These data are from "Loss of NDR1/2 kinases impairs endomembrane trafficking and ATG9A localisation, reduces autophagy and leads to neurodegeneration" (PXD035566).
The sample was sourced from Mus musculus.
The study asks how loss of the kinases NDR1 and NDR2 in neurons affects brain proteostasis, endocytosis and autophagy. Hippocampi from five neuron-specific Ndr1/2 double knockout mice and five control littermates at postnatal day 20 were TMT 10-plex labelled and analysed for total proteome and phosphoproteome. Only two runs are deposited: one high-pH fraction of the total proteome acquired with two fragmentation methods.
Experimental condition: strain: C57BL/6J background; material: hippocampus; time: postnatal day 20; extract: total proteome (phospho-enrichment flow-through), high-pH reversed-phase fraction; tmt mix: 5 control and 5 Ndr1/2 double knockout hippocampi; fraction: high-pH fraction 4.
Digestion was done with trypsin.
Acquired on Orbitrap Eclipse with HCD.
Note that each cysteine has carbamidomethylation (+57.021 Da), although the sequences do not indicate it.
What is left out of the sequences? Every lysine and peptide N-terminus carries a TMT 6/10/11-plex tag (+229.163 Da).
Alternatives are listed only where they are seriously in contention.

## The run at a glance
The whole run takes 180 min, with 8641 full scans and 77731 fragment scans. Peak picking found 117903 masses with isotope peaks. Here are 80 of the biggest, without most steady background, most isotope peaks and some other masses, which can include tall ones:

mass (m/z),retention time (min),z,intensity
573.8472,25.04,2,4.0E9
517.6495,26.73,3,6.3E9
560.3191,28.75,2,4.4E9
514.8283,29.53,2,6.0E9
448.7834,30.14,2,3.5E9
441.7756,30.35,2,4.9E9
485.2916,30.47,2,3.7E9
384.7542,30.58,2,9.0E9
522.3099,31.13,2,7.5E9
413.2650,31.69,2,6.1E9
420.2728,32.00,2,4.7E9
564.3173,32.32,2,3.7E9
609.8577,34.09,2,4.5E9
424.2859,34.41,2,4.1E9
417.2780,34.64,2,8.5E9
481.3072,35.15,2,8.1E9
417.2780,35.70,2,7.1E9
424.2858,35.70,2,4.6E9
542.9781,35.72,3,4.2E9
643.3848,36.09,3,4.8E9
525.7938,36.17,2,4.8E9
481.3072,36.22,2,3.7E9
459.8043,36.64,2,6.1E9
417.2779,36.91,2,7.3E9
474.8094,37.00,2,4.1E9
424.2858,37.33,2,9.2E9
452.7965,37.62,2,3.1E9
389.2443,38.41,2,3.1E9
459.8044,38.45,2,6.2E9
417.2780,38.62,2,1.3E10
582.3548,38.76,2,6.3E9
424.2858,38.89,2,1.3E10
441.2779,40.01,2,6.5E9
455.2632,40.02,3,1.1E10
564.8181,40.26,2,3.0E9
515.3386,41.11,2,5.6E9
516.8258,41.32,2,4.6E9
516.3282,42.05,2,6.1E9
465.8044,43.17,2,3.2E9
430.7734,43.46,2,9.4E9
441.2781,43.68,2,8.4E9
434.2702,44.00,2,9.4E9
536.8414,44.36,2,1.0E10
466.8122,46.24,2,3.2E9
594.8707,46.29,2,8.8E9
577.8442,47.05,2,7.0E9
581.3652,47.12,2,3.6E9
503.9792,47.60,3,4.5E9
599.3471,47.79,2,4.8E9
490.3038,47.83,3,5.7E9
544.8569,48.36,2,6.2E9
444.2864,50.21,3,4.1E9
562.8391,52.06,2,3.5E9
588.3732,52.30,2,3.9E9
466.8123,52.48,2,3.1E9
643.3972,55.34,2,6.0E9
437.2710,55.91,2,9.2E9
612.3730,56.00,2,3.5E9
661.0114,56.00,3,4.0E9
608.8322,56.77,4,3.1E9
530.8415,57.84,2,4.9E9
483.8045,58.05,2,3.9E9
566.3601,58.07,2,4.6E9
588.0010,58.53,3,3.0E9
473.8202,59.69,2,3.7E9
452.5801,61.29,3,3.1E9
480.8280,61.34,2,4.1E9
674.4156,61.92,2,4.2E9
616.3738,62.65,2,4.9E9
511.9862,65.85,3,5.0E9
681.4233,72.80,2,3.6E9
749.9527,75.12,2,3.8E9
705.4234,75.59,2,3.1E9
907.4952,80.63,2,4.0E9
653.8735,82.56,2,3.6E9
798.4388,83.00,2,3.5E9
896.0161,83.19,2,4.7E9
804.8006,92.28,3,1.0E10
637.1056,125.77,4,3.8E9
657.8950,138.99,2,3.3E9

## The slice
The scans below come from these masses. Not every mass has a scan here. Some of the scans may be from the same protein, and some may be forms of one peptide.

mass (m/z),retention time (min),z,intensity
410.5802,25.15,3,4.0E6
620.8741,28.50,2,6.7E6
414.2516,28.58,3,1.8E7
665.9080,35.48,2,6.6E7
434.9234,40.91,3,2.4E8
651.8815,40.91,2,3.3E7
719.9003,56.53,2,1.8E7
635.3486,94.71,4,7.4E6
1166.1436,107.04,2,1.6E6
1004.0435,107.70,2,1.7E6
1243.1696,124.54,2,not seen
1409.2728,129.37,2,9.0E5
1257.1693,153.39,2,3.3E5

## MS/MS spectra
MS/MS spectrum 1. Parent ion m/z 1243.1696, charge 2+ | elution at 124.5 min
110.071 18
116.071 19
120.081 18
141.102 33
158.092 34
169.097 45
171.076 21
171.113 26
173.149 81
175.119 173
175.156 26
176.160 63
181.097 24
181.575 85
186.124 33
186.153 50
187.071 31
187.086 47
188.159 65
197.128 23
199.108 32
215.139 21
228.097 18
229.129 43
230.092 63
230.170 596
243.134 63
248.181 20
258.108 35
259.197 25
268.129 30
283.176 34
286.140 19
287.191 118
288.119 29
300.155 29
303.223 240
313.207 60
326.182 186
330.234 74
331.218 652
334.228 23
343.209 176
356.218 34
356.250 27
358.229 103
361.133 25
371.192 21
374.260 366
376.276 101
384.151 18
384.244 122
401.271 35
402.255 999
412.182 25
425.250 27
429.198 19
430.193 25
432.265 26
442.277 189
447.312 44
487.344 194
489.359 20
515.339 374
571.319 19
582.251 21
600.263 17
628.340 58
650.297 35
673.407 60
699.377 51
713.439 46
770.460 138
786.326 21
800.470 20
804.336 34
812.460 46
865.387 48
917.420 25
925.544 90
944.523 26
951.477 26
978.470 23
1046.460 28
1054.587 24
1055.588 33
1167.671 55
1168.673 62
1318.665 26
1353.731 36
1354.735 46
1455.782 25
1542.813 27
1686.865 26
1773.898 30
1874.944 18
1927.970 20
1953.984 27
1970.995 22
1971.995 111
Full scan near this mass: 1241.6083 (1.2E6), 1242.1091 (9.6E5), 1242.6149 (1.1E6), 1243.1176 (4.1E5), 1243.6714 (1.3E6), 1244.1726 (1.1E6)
Matched peaks: 402.255 = b2+, 331.218 = b1+, 230.170 = tag ion, 515.339 = b3+, 374.260 = a2+, 303.223 = a1+, 487.344 = a3+, 442.277 = y4+, 326.182 = y3-NH3+, 343.209 = y3+, 175.119 = y1+, 384.244 = b2-H2O+, 925.544 = y9+, 243.134 = EL internal, 1168.673 = y11+ M+1, 628.340 = y6+, 1167.671 = y11+, 699.377 = y7+, 713.439 = b5+, 812.460 = y8+, 1354.735 = y13+ M+1, 169.097 = PA internal, 229.129 = y2-NH3+, 1353.731 = y13+, 258.108 = AGE internal, 158.092 = y1-NH3+, 356.218 = LEL internal, 141.102 = PA-CO internal, 199.108 = PT internal, 187.071 = GE internal, 268.129 = PTS-H2O internal, 300.155 = GEL internal, 288.119 = TGE internal, 425.250 = y4-NH3+, 1953.984 = y20-NH3+, 171.113 = PT-CO internal, 1318.665 = b12+, 944.523 = b8+, 430.193 = PTSGS internal, 181.097 = PT-H2O internal, 1054.587 = y10+, 197.128 = VP internal, 1970.995 = y20+, 215.139 = EL-CO internal, 371.192 = LAGE internal, 800.470 = b6+, 571.319 = y5+, 286.140 = PTS internal, 429.198 = GELE internal
Best candidate: TALPTSGSSTGELELLAGEVPAR (high)

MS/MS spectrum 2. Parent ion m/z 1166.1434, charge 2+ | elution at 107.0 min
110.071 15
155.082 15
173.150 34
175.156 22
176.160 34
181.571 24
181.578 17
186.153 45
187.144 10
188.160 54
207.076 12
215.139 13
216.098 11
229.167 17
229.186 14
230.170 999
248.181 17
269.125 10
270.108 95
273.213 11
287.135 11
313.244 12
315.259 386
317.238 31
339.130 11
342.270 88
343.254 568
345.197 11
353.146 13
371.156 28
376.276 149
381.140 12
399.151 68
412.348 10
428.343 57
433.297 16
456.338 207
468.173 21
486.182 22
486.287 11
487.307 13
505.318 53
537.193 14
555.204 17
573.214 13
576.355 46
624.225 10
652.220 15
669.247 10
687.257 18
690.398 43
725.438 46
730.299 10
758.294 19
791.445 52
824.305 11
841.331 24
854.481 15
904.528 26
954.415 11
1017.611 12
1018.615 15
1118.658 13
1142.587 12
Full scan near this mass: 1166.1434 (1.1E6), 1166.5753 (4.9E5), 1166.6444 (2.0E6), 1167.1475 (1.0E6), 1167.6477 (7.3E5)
Matched peaks: 230.170 = tag ion, 343.254 = b1+, 315.259 = a1+, 456.338 = b2+, 376.276 = y1+, 270.108 = PGD internal, 399.151 = PGDE internal, 428.343 = a2+, 505.318 = y2+, 791.445 = y5+, 576.355 = y3+, 725.438 = b5+, 690.398 = y4+, 904.528 = y6+, 486.182 = PGDES internal, 155.082 = PG internal, 854.481 = b6+, 215.139 = TL internal, 573.214 = PGDESS internal, 487.307 = y2-H2O+, 1118.658 = y8+, 1142.587 = b9+, 1017.611 = y7+, 216.098 = TN internal, 287.135 = NAT internal, 269.125 = NAT-H2O internal, 187.144 = TL-CO internal
Best candidate: IIPGDESSNATLLTNAEK (high)

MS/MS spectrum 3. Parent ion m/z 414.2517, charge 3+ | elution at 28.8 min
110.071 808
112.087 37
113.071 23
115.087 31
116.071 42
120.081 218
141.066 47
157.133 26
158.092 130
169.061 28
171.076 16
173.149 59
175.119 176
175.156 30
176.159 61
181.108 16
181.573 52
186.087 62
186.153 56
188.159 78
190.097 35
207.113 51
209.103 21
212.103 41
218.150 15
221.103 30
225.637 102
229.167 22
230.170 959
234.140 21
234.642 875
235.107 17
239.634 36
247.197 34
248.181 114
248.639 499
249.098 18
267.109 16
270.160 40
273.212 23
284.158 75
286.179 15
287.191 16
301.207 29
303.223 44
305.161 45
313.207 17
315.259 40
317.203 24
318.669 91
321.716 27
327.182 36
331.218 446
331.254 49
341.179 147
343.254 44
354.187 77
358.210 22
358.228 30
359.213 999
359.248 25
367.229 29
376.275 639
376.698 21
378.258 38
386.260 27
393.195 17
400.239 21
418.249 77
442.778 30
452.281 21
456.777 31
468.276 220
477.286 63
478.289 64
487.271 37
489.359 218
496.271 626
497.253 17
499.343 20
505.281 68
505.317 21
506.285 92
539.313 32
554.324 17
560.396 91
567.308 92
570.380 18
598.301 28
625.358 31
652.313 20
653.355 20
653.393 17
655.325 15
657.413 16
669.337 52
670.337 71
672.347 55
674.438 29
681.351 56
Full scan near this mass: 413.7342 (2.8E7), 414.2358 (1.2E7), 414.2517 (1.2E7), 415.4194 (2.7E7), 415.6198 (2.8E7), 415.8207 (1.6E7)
Matched peaks: 359.213 = b1+, 230.170 = tag ion, 110.071 = immonium H, 376.275 = y1+, 496.271 = b2+, 248.639 = b2++, 331.218 = a1+, 468.276 = a2+, 489.359 = y2+, 341.179 = b4++, 158.092 = AN-CO internal, 567.308 = b3+, 560.396 = y3+, 284.158 = b3++, 186.087 = AN internal, 681.351 = b4+, 239.634 = b2-H2O++, 539.313 = a3+, 674.438 = y4+, 359.248 = y1-NH3+, 209.103 = HA internal, 376.698 = b5++, 653.355 = a4+, 657.413 = y4-NH3+, 181.108 = HA-CO internal
Best candidate: EHANALK (high)

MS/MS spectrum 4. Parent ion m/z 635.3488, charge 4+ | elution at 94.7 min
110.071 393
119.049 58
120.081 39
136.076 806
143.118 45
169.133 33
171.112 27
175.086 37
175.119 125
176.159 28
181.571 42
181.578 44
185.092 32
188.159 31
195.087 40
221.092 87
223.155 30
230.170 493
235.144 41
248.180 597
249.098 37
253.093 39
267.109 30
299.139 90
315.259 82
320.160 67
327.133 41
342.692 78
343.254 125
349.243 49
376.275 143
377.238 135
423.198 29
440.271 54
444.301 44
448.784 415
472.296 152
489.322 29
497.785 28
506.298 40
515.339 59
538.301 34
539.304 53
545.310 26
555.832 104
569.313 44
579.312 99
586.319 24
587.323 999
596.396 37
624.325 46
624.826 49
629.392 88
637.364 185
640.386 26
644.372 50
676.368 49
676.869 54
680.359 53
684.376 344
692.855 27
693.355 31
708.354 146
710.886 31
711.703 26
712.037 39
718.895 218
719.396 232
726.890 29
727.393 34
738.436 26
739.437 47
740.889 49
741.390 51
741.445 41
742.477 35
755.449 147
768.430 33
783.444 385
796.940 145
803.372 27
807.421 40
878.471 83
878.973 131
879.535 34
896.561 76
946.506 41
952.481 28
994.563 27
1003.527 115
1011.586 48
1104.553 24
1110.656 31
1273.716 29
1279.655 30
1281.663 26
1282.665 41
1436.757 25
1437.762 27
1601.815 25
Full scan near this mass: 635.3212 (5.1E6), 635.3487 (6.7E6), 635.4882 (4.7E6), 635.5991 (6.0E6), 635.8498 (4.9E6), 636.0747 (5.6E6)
Matched peaks: 587.323 = b3+, 136.076 = immonium Y, 230.170 = tag ion, 448.784 = y5++, 110.071 = immonium H, 783.444 = b5+, 684.376 = b4+, 719.396 = y9++ M+1, 718.895 = y9++, 637.364 = y8++, 472.296 = b2+, 755.449 = a5+, 796.940 = y11++, 376.275 = y1+, 878.973 = y12++ M+1, 343.254 = b1+, 1003.527 = b7+, 555.832 = y7++, 299.139 = YY-CO internal, 629.392 = y3-NH3+, 221.092 = YG internal, 878.471 = y12++, 315.259 = a1+, 896.561 = y5+, 320.160 = VYG internal, 440.271 = y5-NH3++, 1011.586 = y6+, 444.301 = a2+, 569.313 = b3-H2O+, 327.133 = YY internal, 946.506 = b6+, 506.298 = y6++, 253.093 = DH internal, 742.477 = y4-NH3+, 879.535 = y5-NH3+, 768.430 = y10++, 1110.656 = y7+, 1273.716 = y8+, 497.785 = y6-NH3++, 994.563 = y6-NH3+
Best candidate: IEDPVYGVYYVDHINRK (high)

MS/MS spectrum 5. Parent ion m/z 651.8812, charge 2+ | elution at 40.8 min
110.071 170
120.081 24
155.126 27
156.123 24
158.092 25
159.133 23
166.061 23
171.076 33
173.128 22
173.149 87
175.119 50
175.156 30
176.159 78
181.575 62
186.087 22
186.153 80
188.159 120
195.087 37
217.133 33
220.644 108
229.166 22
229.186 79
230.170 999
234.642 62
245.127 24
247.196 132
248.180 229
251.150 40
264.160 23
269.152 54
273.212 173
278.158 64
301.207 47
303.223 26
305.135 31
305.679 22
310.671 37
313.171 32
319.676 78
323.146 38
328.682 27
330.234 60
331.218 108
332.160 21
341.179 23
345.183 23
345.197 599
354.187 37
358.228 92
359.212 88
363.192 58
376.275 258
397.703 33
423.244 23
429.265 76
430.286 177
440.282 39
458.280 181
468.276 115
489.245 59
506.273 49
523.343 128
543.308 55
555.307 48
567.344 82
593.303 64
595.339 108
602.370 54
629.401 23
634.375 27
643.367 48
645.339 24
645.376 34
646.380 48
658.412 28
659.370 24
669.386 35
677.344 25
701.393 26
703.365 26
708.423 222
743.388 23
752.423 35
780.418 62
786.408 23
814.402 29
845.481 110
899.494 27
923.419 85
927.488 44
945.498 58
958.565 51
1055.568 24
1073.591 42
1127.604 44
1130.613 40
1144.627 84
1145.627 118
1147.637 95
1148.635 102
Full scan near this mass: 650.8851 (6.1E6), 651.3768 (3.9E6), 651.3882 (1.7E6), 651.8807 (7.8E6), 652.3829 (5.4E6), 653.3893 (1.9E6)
Matched peaks: 230.170 = tag ion, 345.197 = b1+, 376.275 = y1+, 708.423 = y4+, 458.280 = b2+, 430.286 = a2+, 110.071 = immonium H, 523.343 = y2+, 845.481 = y5+, 595.339 = b3+, 567.344 = a3+, 780.418 = b5+, 958.565 = y6+, 643.367 = prec-NH3++, 927.488 = b6+, 323.146 = HGQ internal, 752.423 = a5+, 634.375 = y3-NH3+, 899.494 = a6+, 120.081 = immonium F, 423.244 = y5++
Best candidate: DIHGQFK (fairly high)

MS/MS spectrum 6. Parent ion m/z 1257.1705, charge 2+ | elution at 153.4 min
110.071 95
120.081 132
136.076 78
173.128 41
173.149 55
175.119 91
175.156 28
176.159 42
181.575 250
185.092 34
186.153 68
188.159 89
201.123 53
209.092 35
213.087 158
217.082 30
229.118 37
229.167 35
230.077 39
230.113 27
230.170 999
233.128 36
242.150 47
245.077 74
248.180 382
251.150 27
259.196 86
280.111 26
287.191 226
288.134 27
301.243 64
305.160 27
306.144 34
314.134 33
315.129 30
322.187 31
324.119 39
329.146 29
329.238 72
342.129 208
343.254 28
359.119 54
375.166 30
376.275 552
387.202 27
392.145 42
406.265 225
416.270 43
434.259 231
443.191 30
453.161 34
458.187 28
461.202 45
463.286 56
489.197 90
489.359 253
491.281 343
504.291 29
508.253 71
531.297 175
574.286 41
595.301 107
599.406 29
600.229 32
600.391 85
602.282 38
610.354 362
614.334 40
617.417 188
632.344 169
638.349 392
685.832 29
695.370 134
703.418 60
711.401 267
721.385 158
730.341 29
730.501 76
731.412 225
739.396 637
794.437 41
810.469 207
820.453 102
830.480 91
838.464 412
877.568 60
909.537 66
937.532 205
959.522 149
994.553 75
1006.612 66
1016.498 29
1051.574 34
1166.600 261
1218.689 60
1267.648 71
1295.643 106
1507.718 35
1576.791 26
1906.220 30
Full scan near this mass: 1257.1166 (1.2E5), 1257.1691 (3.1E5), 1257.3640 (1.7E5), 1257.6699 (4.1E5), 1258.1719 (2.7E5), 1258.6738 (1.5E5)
Matched peaks: 230.170 = tag ion, 739.396 = b5+, 376.275 = y1+, 838.464 = b6+, 638.349 = b4+, 610.354 = a4+, 491.281 = b3+, 711.401 = a5+, 1166.600 = b10+, 489.359 = y2+, 434.259 = b2+, 287.191 = b1+, 406.265 = a2+, 342.129 = DEP internal, 810.469 = a6+, 937.532 = b7+, 617.417 = y3+, 213.087 = PD internal, 721.385 = b5-H2O+, 120.081 = immonium F, 1295.643 = b11+, 820.453 = b6-H2O+, 489.197 = PDEF internal, 259.196 = a1+, 600.391 = y3-NH3+, 730.501 = y4+, 994.553 = b8+, 245.077 = DE internal, 1267.648 = a11+, 1006.612 = y6+, 909.537 = a7+, 877.568 = y5+, 1218.689 = y8+, 463.286 = a3+, 359.119 = GGDE internal, 201.123 = TV internal, 242.150 = LQ internal, 392.145 = DEF internal, 173.128 = TV-CO internal, 324.119 = DEP-H2O internal, 230.077 = GGD internal, 602.282 = PDEFL internal, 1507.718 = b13+, 1051.574 = b9+, 306.144 = GFT internal, 185.092 = PD-CO internal, 217.082 = DE-CO internal, 329.146 = VGGD internal, 599.406 = y3-H2O+, 730.341 = PDEFLQ internal, 288.134 = GFT-H2O internal, 1576.791 = y12+
Best candidate: GFGFTVVGGDEPDEFLQIK (high)

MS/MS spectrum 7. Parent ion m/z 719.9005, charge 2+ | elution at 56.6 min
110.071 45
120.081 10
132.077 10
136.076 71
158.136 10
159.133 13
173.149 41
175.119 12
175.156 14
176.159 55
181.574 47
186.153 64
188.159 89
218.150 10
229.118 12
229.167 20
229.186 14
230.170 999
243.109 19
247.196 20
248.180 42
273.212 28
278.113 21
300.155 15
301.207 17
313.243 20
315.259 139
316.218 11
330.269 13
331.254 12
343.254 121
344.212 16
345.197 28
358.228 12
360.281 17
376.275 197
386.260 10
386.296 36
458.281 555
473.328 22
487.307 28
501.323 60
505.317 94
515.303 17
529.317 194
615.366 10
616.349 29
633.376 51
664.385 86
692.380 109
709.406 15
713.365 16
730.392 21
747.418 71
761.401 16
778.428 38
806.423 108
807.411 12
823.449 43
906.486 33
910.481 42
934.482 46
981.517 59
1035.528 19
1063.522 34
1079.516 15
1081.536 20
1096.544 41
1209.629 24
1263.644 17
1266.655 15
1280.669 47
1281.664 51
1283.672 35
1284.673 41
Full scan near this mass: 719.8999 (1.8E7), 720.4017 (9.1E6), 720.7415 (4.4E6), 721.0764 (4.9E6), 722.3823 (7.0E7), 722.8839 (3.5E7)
Matched peaks: 230.170 = tag ion, 458.281 = b2+, 376.275 = y1+, 529.317 = b3+, 315.259 = a1+, 343.254 = b1+, 692.380 = b4+, 806.423 = b5+, 505.317 = y2+, 664.385 = a4+, 136.076 = immonium Y, 747.418 = y4+, 501.323 = a3+, 981.517 = y6+, 633.376 = y3+, 934.482 = b6+, 910.481 = y5+, 1096.544 = y7+, 778.428 = a5+, 1063.522 = b7+, 906.486 = a6+, 616.349 = y3-NH3+, 487.307 = y2-H2O+, 730.392 = y4-NH3+, 278.113 = YN internal, 1035.528 = a7+, 243.109 = NQ internal, 1079.516 = y7-NH3+, 615.366 = y3-H2O+
Best candidate: LDAYNQEK (high)

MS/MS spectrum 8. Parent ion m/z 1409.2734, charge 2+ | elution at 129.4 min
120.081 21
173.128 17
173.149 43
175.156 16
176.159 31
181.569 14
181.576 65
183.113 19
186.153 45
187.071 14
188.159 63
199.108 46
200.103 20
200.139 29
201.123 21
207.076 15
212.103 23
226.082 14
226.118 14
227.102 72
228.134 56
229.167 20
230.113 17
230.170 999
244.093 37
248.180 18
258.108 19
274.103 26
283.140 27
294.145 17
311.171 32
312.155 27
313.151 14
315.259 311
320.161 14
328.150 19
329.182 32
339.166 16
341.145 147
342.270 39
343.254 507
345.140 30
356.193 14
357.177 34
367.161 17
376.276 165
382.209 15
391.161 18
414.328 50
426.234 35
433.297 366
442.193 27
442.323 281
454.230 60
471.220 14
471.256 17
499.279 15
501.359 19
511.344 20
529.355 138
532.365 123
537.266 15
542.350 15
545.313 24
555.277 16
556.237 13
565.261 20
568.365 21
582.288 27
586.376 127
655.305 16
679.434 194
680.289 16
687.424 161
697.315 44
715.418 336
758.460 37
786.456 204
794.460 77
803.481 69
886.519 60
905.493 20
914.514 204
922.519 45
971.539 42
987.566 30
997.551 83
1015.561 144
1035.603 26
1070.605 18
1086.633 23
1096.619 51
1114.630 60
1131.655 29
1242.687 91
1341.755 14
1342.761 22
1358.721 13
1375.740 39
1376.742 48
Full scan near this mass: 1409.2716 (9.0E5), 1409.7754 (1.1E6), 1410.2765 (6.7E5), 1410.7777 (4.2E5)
Matched peaks: 230.170 = tag ion, 343.254 = b1+, 433.297 = y2+, 715.418 = b5+, 315.259 = a1+, 442.323 = b2+, 786.456 = b6+, 914.514 = b7+, 679.434 = y4+, 376.276 = y1+, 687.424 = a5+, 341.145 = PEN internal, 1015.561 = b8+, 529.355 = b3+, 586.376 = b4+, 532.365 = y3+, 1242.687 = b10+, 997.551 = b8-H2O+, 794.460 = y5+, 227.102 = PE internal, 454.230 = PENL internal, 1114.630 = b9+, 886.519 = a7+, 228.134 = VQ internal, 1096.619 = b9-H2O+, 414.328 = a2+, 1376.742 = y10+ M+1, 199.108 = TP internal, 922.519 = y6+, 697.315 = PENLQD internal, 1375.740 = y10+, 758.460 = a6+, 244.093 = EN internal, 426.234 = QVTP internal, 357.177 = ENL internal, 329.182 = QTV internal, 311.171 = QTV-H2O internal, 345.140 = SGEA internal, 987.566 = a8+, 200.139 = VQ-CO internal, 582.288 = PENLQ internal, 442.193 = TPEN internal, 274.103 = SGE internal, 1035.603 = y7+, 1086.633 = a9+, 212.103 = QT-H2O internal, 1342.761 = b11+ M+1, 201.123 = TV internal, 568.365 = b4-H2O+, 120.081 = immonium F, 200.103 = AQ internal, 511.344 = b3-H2O+, 905.493 = y6-NH3+, 183.113 = TV-H2O internal, 501.359 = a3+, 328.150 = TPE internal, 258.108 = GEA internal, 391.161 = QDF internal, 230.113 = QT internal, 173.128 = TV-CO internal, 339.166 = ENL-H2O internal, 356.193 = NLQ internal, 226.082 = EN-H2O internal, 1341.755 = b11+, 187.071 = GE internal, 471.220 = NLQD internal, 1358.721 = y10-NH3+
Best candidate: IVSGEAQTVQVTPENLQDFVGK (high)

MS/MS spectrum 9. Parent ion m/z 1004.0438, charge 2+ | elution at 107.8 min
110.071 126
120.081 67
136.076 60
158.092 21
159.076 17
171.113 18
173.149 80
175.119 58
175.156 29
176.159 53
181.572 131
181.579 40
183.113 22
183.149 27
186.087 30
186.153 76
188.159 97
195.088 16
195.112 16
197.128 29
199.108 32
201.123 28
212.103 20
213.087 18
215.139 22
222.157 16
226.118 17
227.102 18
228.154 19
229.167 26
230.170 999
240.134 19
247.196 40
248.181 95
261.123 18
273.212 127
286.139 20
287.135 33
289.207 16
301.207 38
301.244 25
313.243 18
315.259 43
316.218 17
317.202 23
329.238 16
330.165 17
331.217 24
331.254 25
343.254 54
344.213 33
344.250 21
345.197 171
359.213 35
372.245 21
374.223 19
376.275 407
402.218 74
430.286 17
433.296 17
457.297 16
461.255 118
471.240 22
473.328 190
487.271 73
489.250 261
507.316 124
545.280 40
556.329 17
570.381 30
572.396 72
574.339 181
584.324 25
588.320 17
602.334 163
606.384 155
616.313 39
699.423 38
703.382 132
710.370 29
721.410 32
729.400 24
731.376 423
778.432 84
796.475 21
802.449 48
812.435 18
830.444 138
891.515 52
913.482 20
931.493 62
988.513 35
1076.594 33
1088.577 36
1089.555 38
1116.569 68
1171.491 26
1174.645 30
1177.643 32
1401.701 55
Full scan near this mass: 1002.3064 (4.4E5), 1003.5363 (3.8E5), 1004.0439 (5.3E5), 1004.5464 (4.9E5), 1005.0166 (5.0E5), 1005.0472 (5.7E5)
Matched peaks: 230.170 = tag ion, 731.376 = b5+, 376.275 = y1+, 489.250 = b3+, 574.339 = a4+, 345.197 = b1+, 602.334 = b4+, 606.384 = y3+, 830.444 = b6+, 703.382 = y11++, 507.316 = y2+, 461.255 = a3+, 778.432 = y5+, 402.218 = b2+, 1116.569 = b9+, 931.493 = b7+, 1401.701 = b12+, 891.515 = y6+, 802.449 = a6+, 1088.577 = a9+, 988.513 = b8+, 287.135 = TGQ internal, 1076.594 = y8+, 721.410 = y4+, 1177.643 = y9+, 186.087 = GQ internal, 201.123 = SL internal, 584.324 = b4-H2O+, 317.202 = a1+, 183.113 = SL-H2O internal, 471.240 = b3-H2O+, 158.092 = GQ-CO internal, 286.139 = LGD internal, 913.482 = b7-H2O+, 374.223 = a2+, 812.435 = b6-H2O+, 171.113 = LG internal, 159.076 = TG internal, 330.165 = SLE internal
Best candidate: DGSLEVTGQLGDVMK (high)

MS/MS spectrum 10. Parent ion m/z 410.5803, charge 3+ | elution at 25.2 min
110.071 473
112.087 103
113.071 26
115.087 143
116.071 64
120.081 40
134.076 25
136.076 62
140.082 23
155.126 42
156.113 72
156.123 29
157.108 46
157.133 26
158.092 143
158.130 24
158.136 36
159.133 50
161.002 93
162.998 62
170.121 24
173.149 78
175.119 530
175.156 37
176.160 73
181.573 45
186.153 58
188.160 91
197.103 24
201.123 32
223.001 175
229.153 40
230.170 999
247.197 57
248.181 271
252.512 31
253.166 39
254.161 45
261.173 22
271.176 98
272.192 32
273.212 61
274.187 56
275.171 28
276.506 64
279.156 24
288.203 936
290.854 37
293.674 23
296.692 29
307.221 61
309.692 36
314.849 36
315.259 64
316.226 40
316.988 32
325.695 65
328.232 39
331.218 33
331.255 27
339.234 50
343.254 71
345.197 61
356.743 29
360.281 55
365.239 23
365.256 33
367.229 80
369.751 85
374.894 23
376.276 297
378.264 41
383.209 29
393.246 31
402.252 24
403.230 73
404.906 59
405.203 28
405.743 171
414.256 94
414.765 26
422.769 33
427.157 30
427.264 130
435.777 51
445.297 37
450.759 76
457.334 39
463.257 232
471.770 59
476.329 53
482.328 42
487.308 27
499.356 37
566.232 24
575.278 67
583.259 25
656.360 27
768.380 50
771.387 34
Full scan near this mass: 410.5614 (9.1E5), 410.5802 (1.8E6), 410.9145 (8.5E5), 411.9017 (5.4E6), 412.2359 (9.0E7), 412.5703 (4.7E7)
Matched peaks: 230.170 = tag ion, 288.203 = y2+, 175.119 = y1+, 463.257 = b6-NH3++, 405.743 = b5-NH3++, 158.092 = y1-NH3+, 112.087 = immonium R-NH3, 271.176 = y2-NH3+, 414.256 = b5++, 403.230 = y3+, 343.254 = b1+, 575.278 = y5+, 315.259 = a1+, 404.906 = prec-NH3+++, 471.770 = b6++, 157.108 = y1-H2O+, 482.328 = b2-NH3+, 328.232 = b3++, 499.356 = b2+, 356.743 = b4++
Best candidate: IRRGDDLR (low); or LRRGDDLR (low)

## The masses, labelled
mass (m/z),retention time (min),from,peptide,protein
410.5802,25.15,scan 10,IRRGDDLR (I or L uncertain),Epn1 (or a close relative)
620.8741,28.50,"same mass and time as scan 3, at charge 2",EHANALK,Fdps
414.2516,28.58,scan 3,EHANALK,Fdps
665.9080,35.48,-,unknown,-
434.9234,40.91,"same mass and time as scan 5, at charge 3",DIHGQFK,Sec23a
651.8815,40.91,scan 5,DIHGQFK,Sec23a
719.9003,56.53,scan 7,LDAYNQEK,Fdps
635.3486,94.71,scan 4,IEDPVYGVYYVDHINRK,Magi1
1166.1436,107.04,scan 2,IIPGDESSNATLLTNAEK,Magi1
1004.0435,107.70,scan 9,DGSLEVTGQLGDVMK,Lonp1
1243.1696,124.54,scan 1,TALPTSGSSTGELELLAGEVPAR,Epn1
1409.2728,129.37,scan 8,IVSGEAQTVQVTPENLQDFVGK,Lonp1
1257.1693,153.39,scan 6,GFGFTVVGGDEPDEFLQIK,Magi1

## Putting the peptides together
- Scans 1 and 10: 2 peptides of Epsin-1 (Epn1, Q80VP1). These scans cover residues 230-237 and 411-433 of its 575 residues. 1 of the peptides could also come from a close relative.
- Scans 2, 4 and 6: 3 peptides of Membrane-associated guanylate kinase, WW and PDZ domain-containing protein 1 (Magi1, Q6RHR9). These scans cover residues 368-384, 473-491 and 1070-1087 of its 1471 residues.
- Scans 3 and 7: 2 peptides of Farnesyl pyrophosphate synthase (Fdps, Q920E5). These scans cover residues 7-14 and 224-230 of its 353 residues.
- Scans 8 and 9: 2 peptides of Lon protease homolog, mitochondrial (Lonp1, Q8CGK3). These scans cover residues 716-737 and 786-800 of its 949 residues.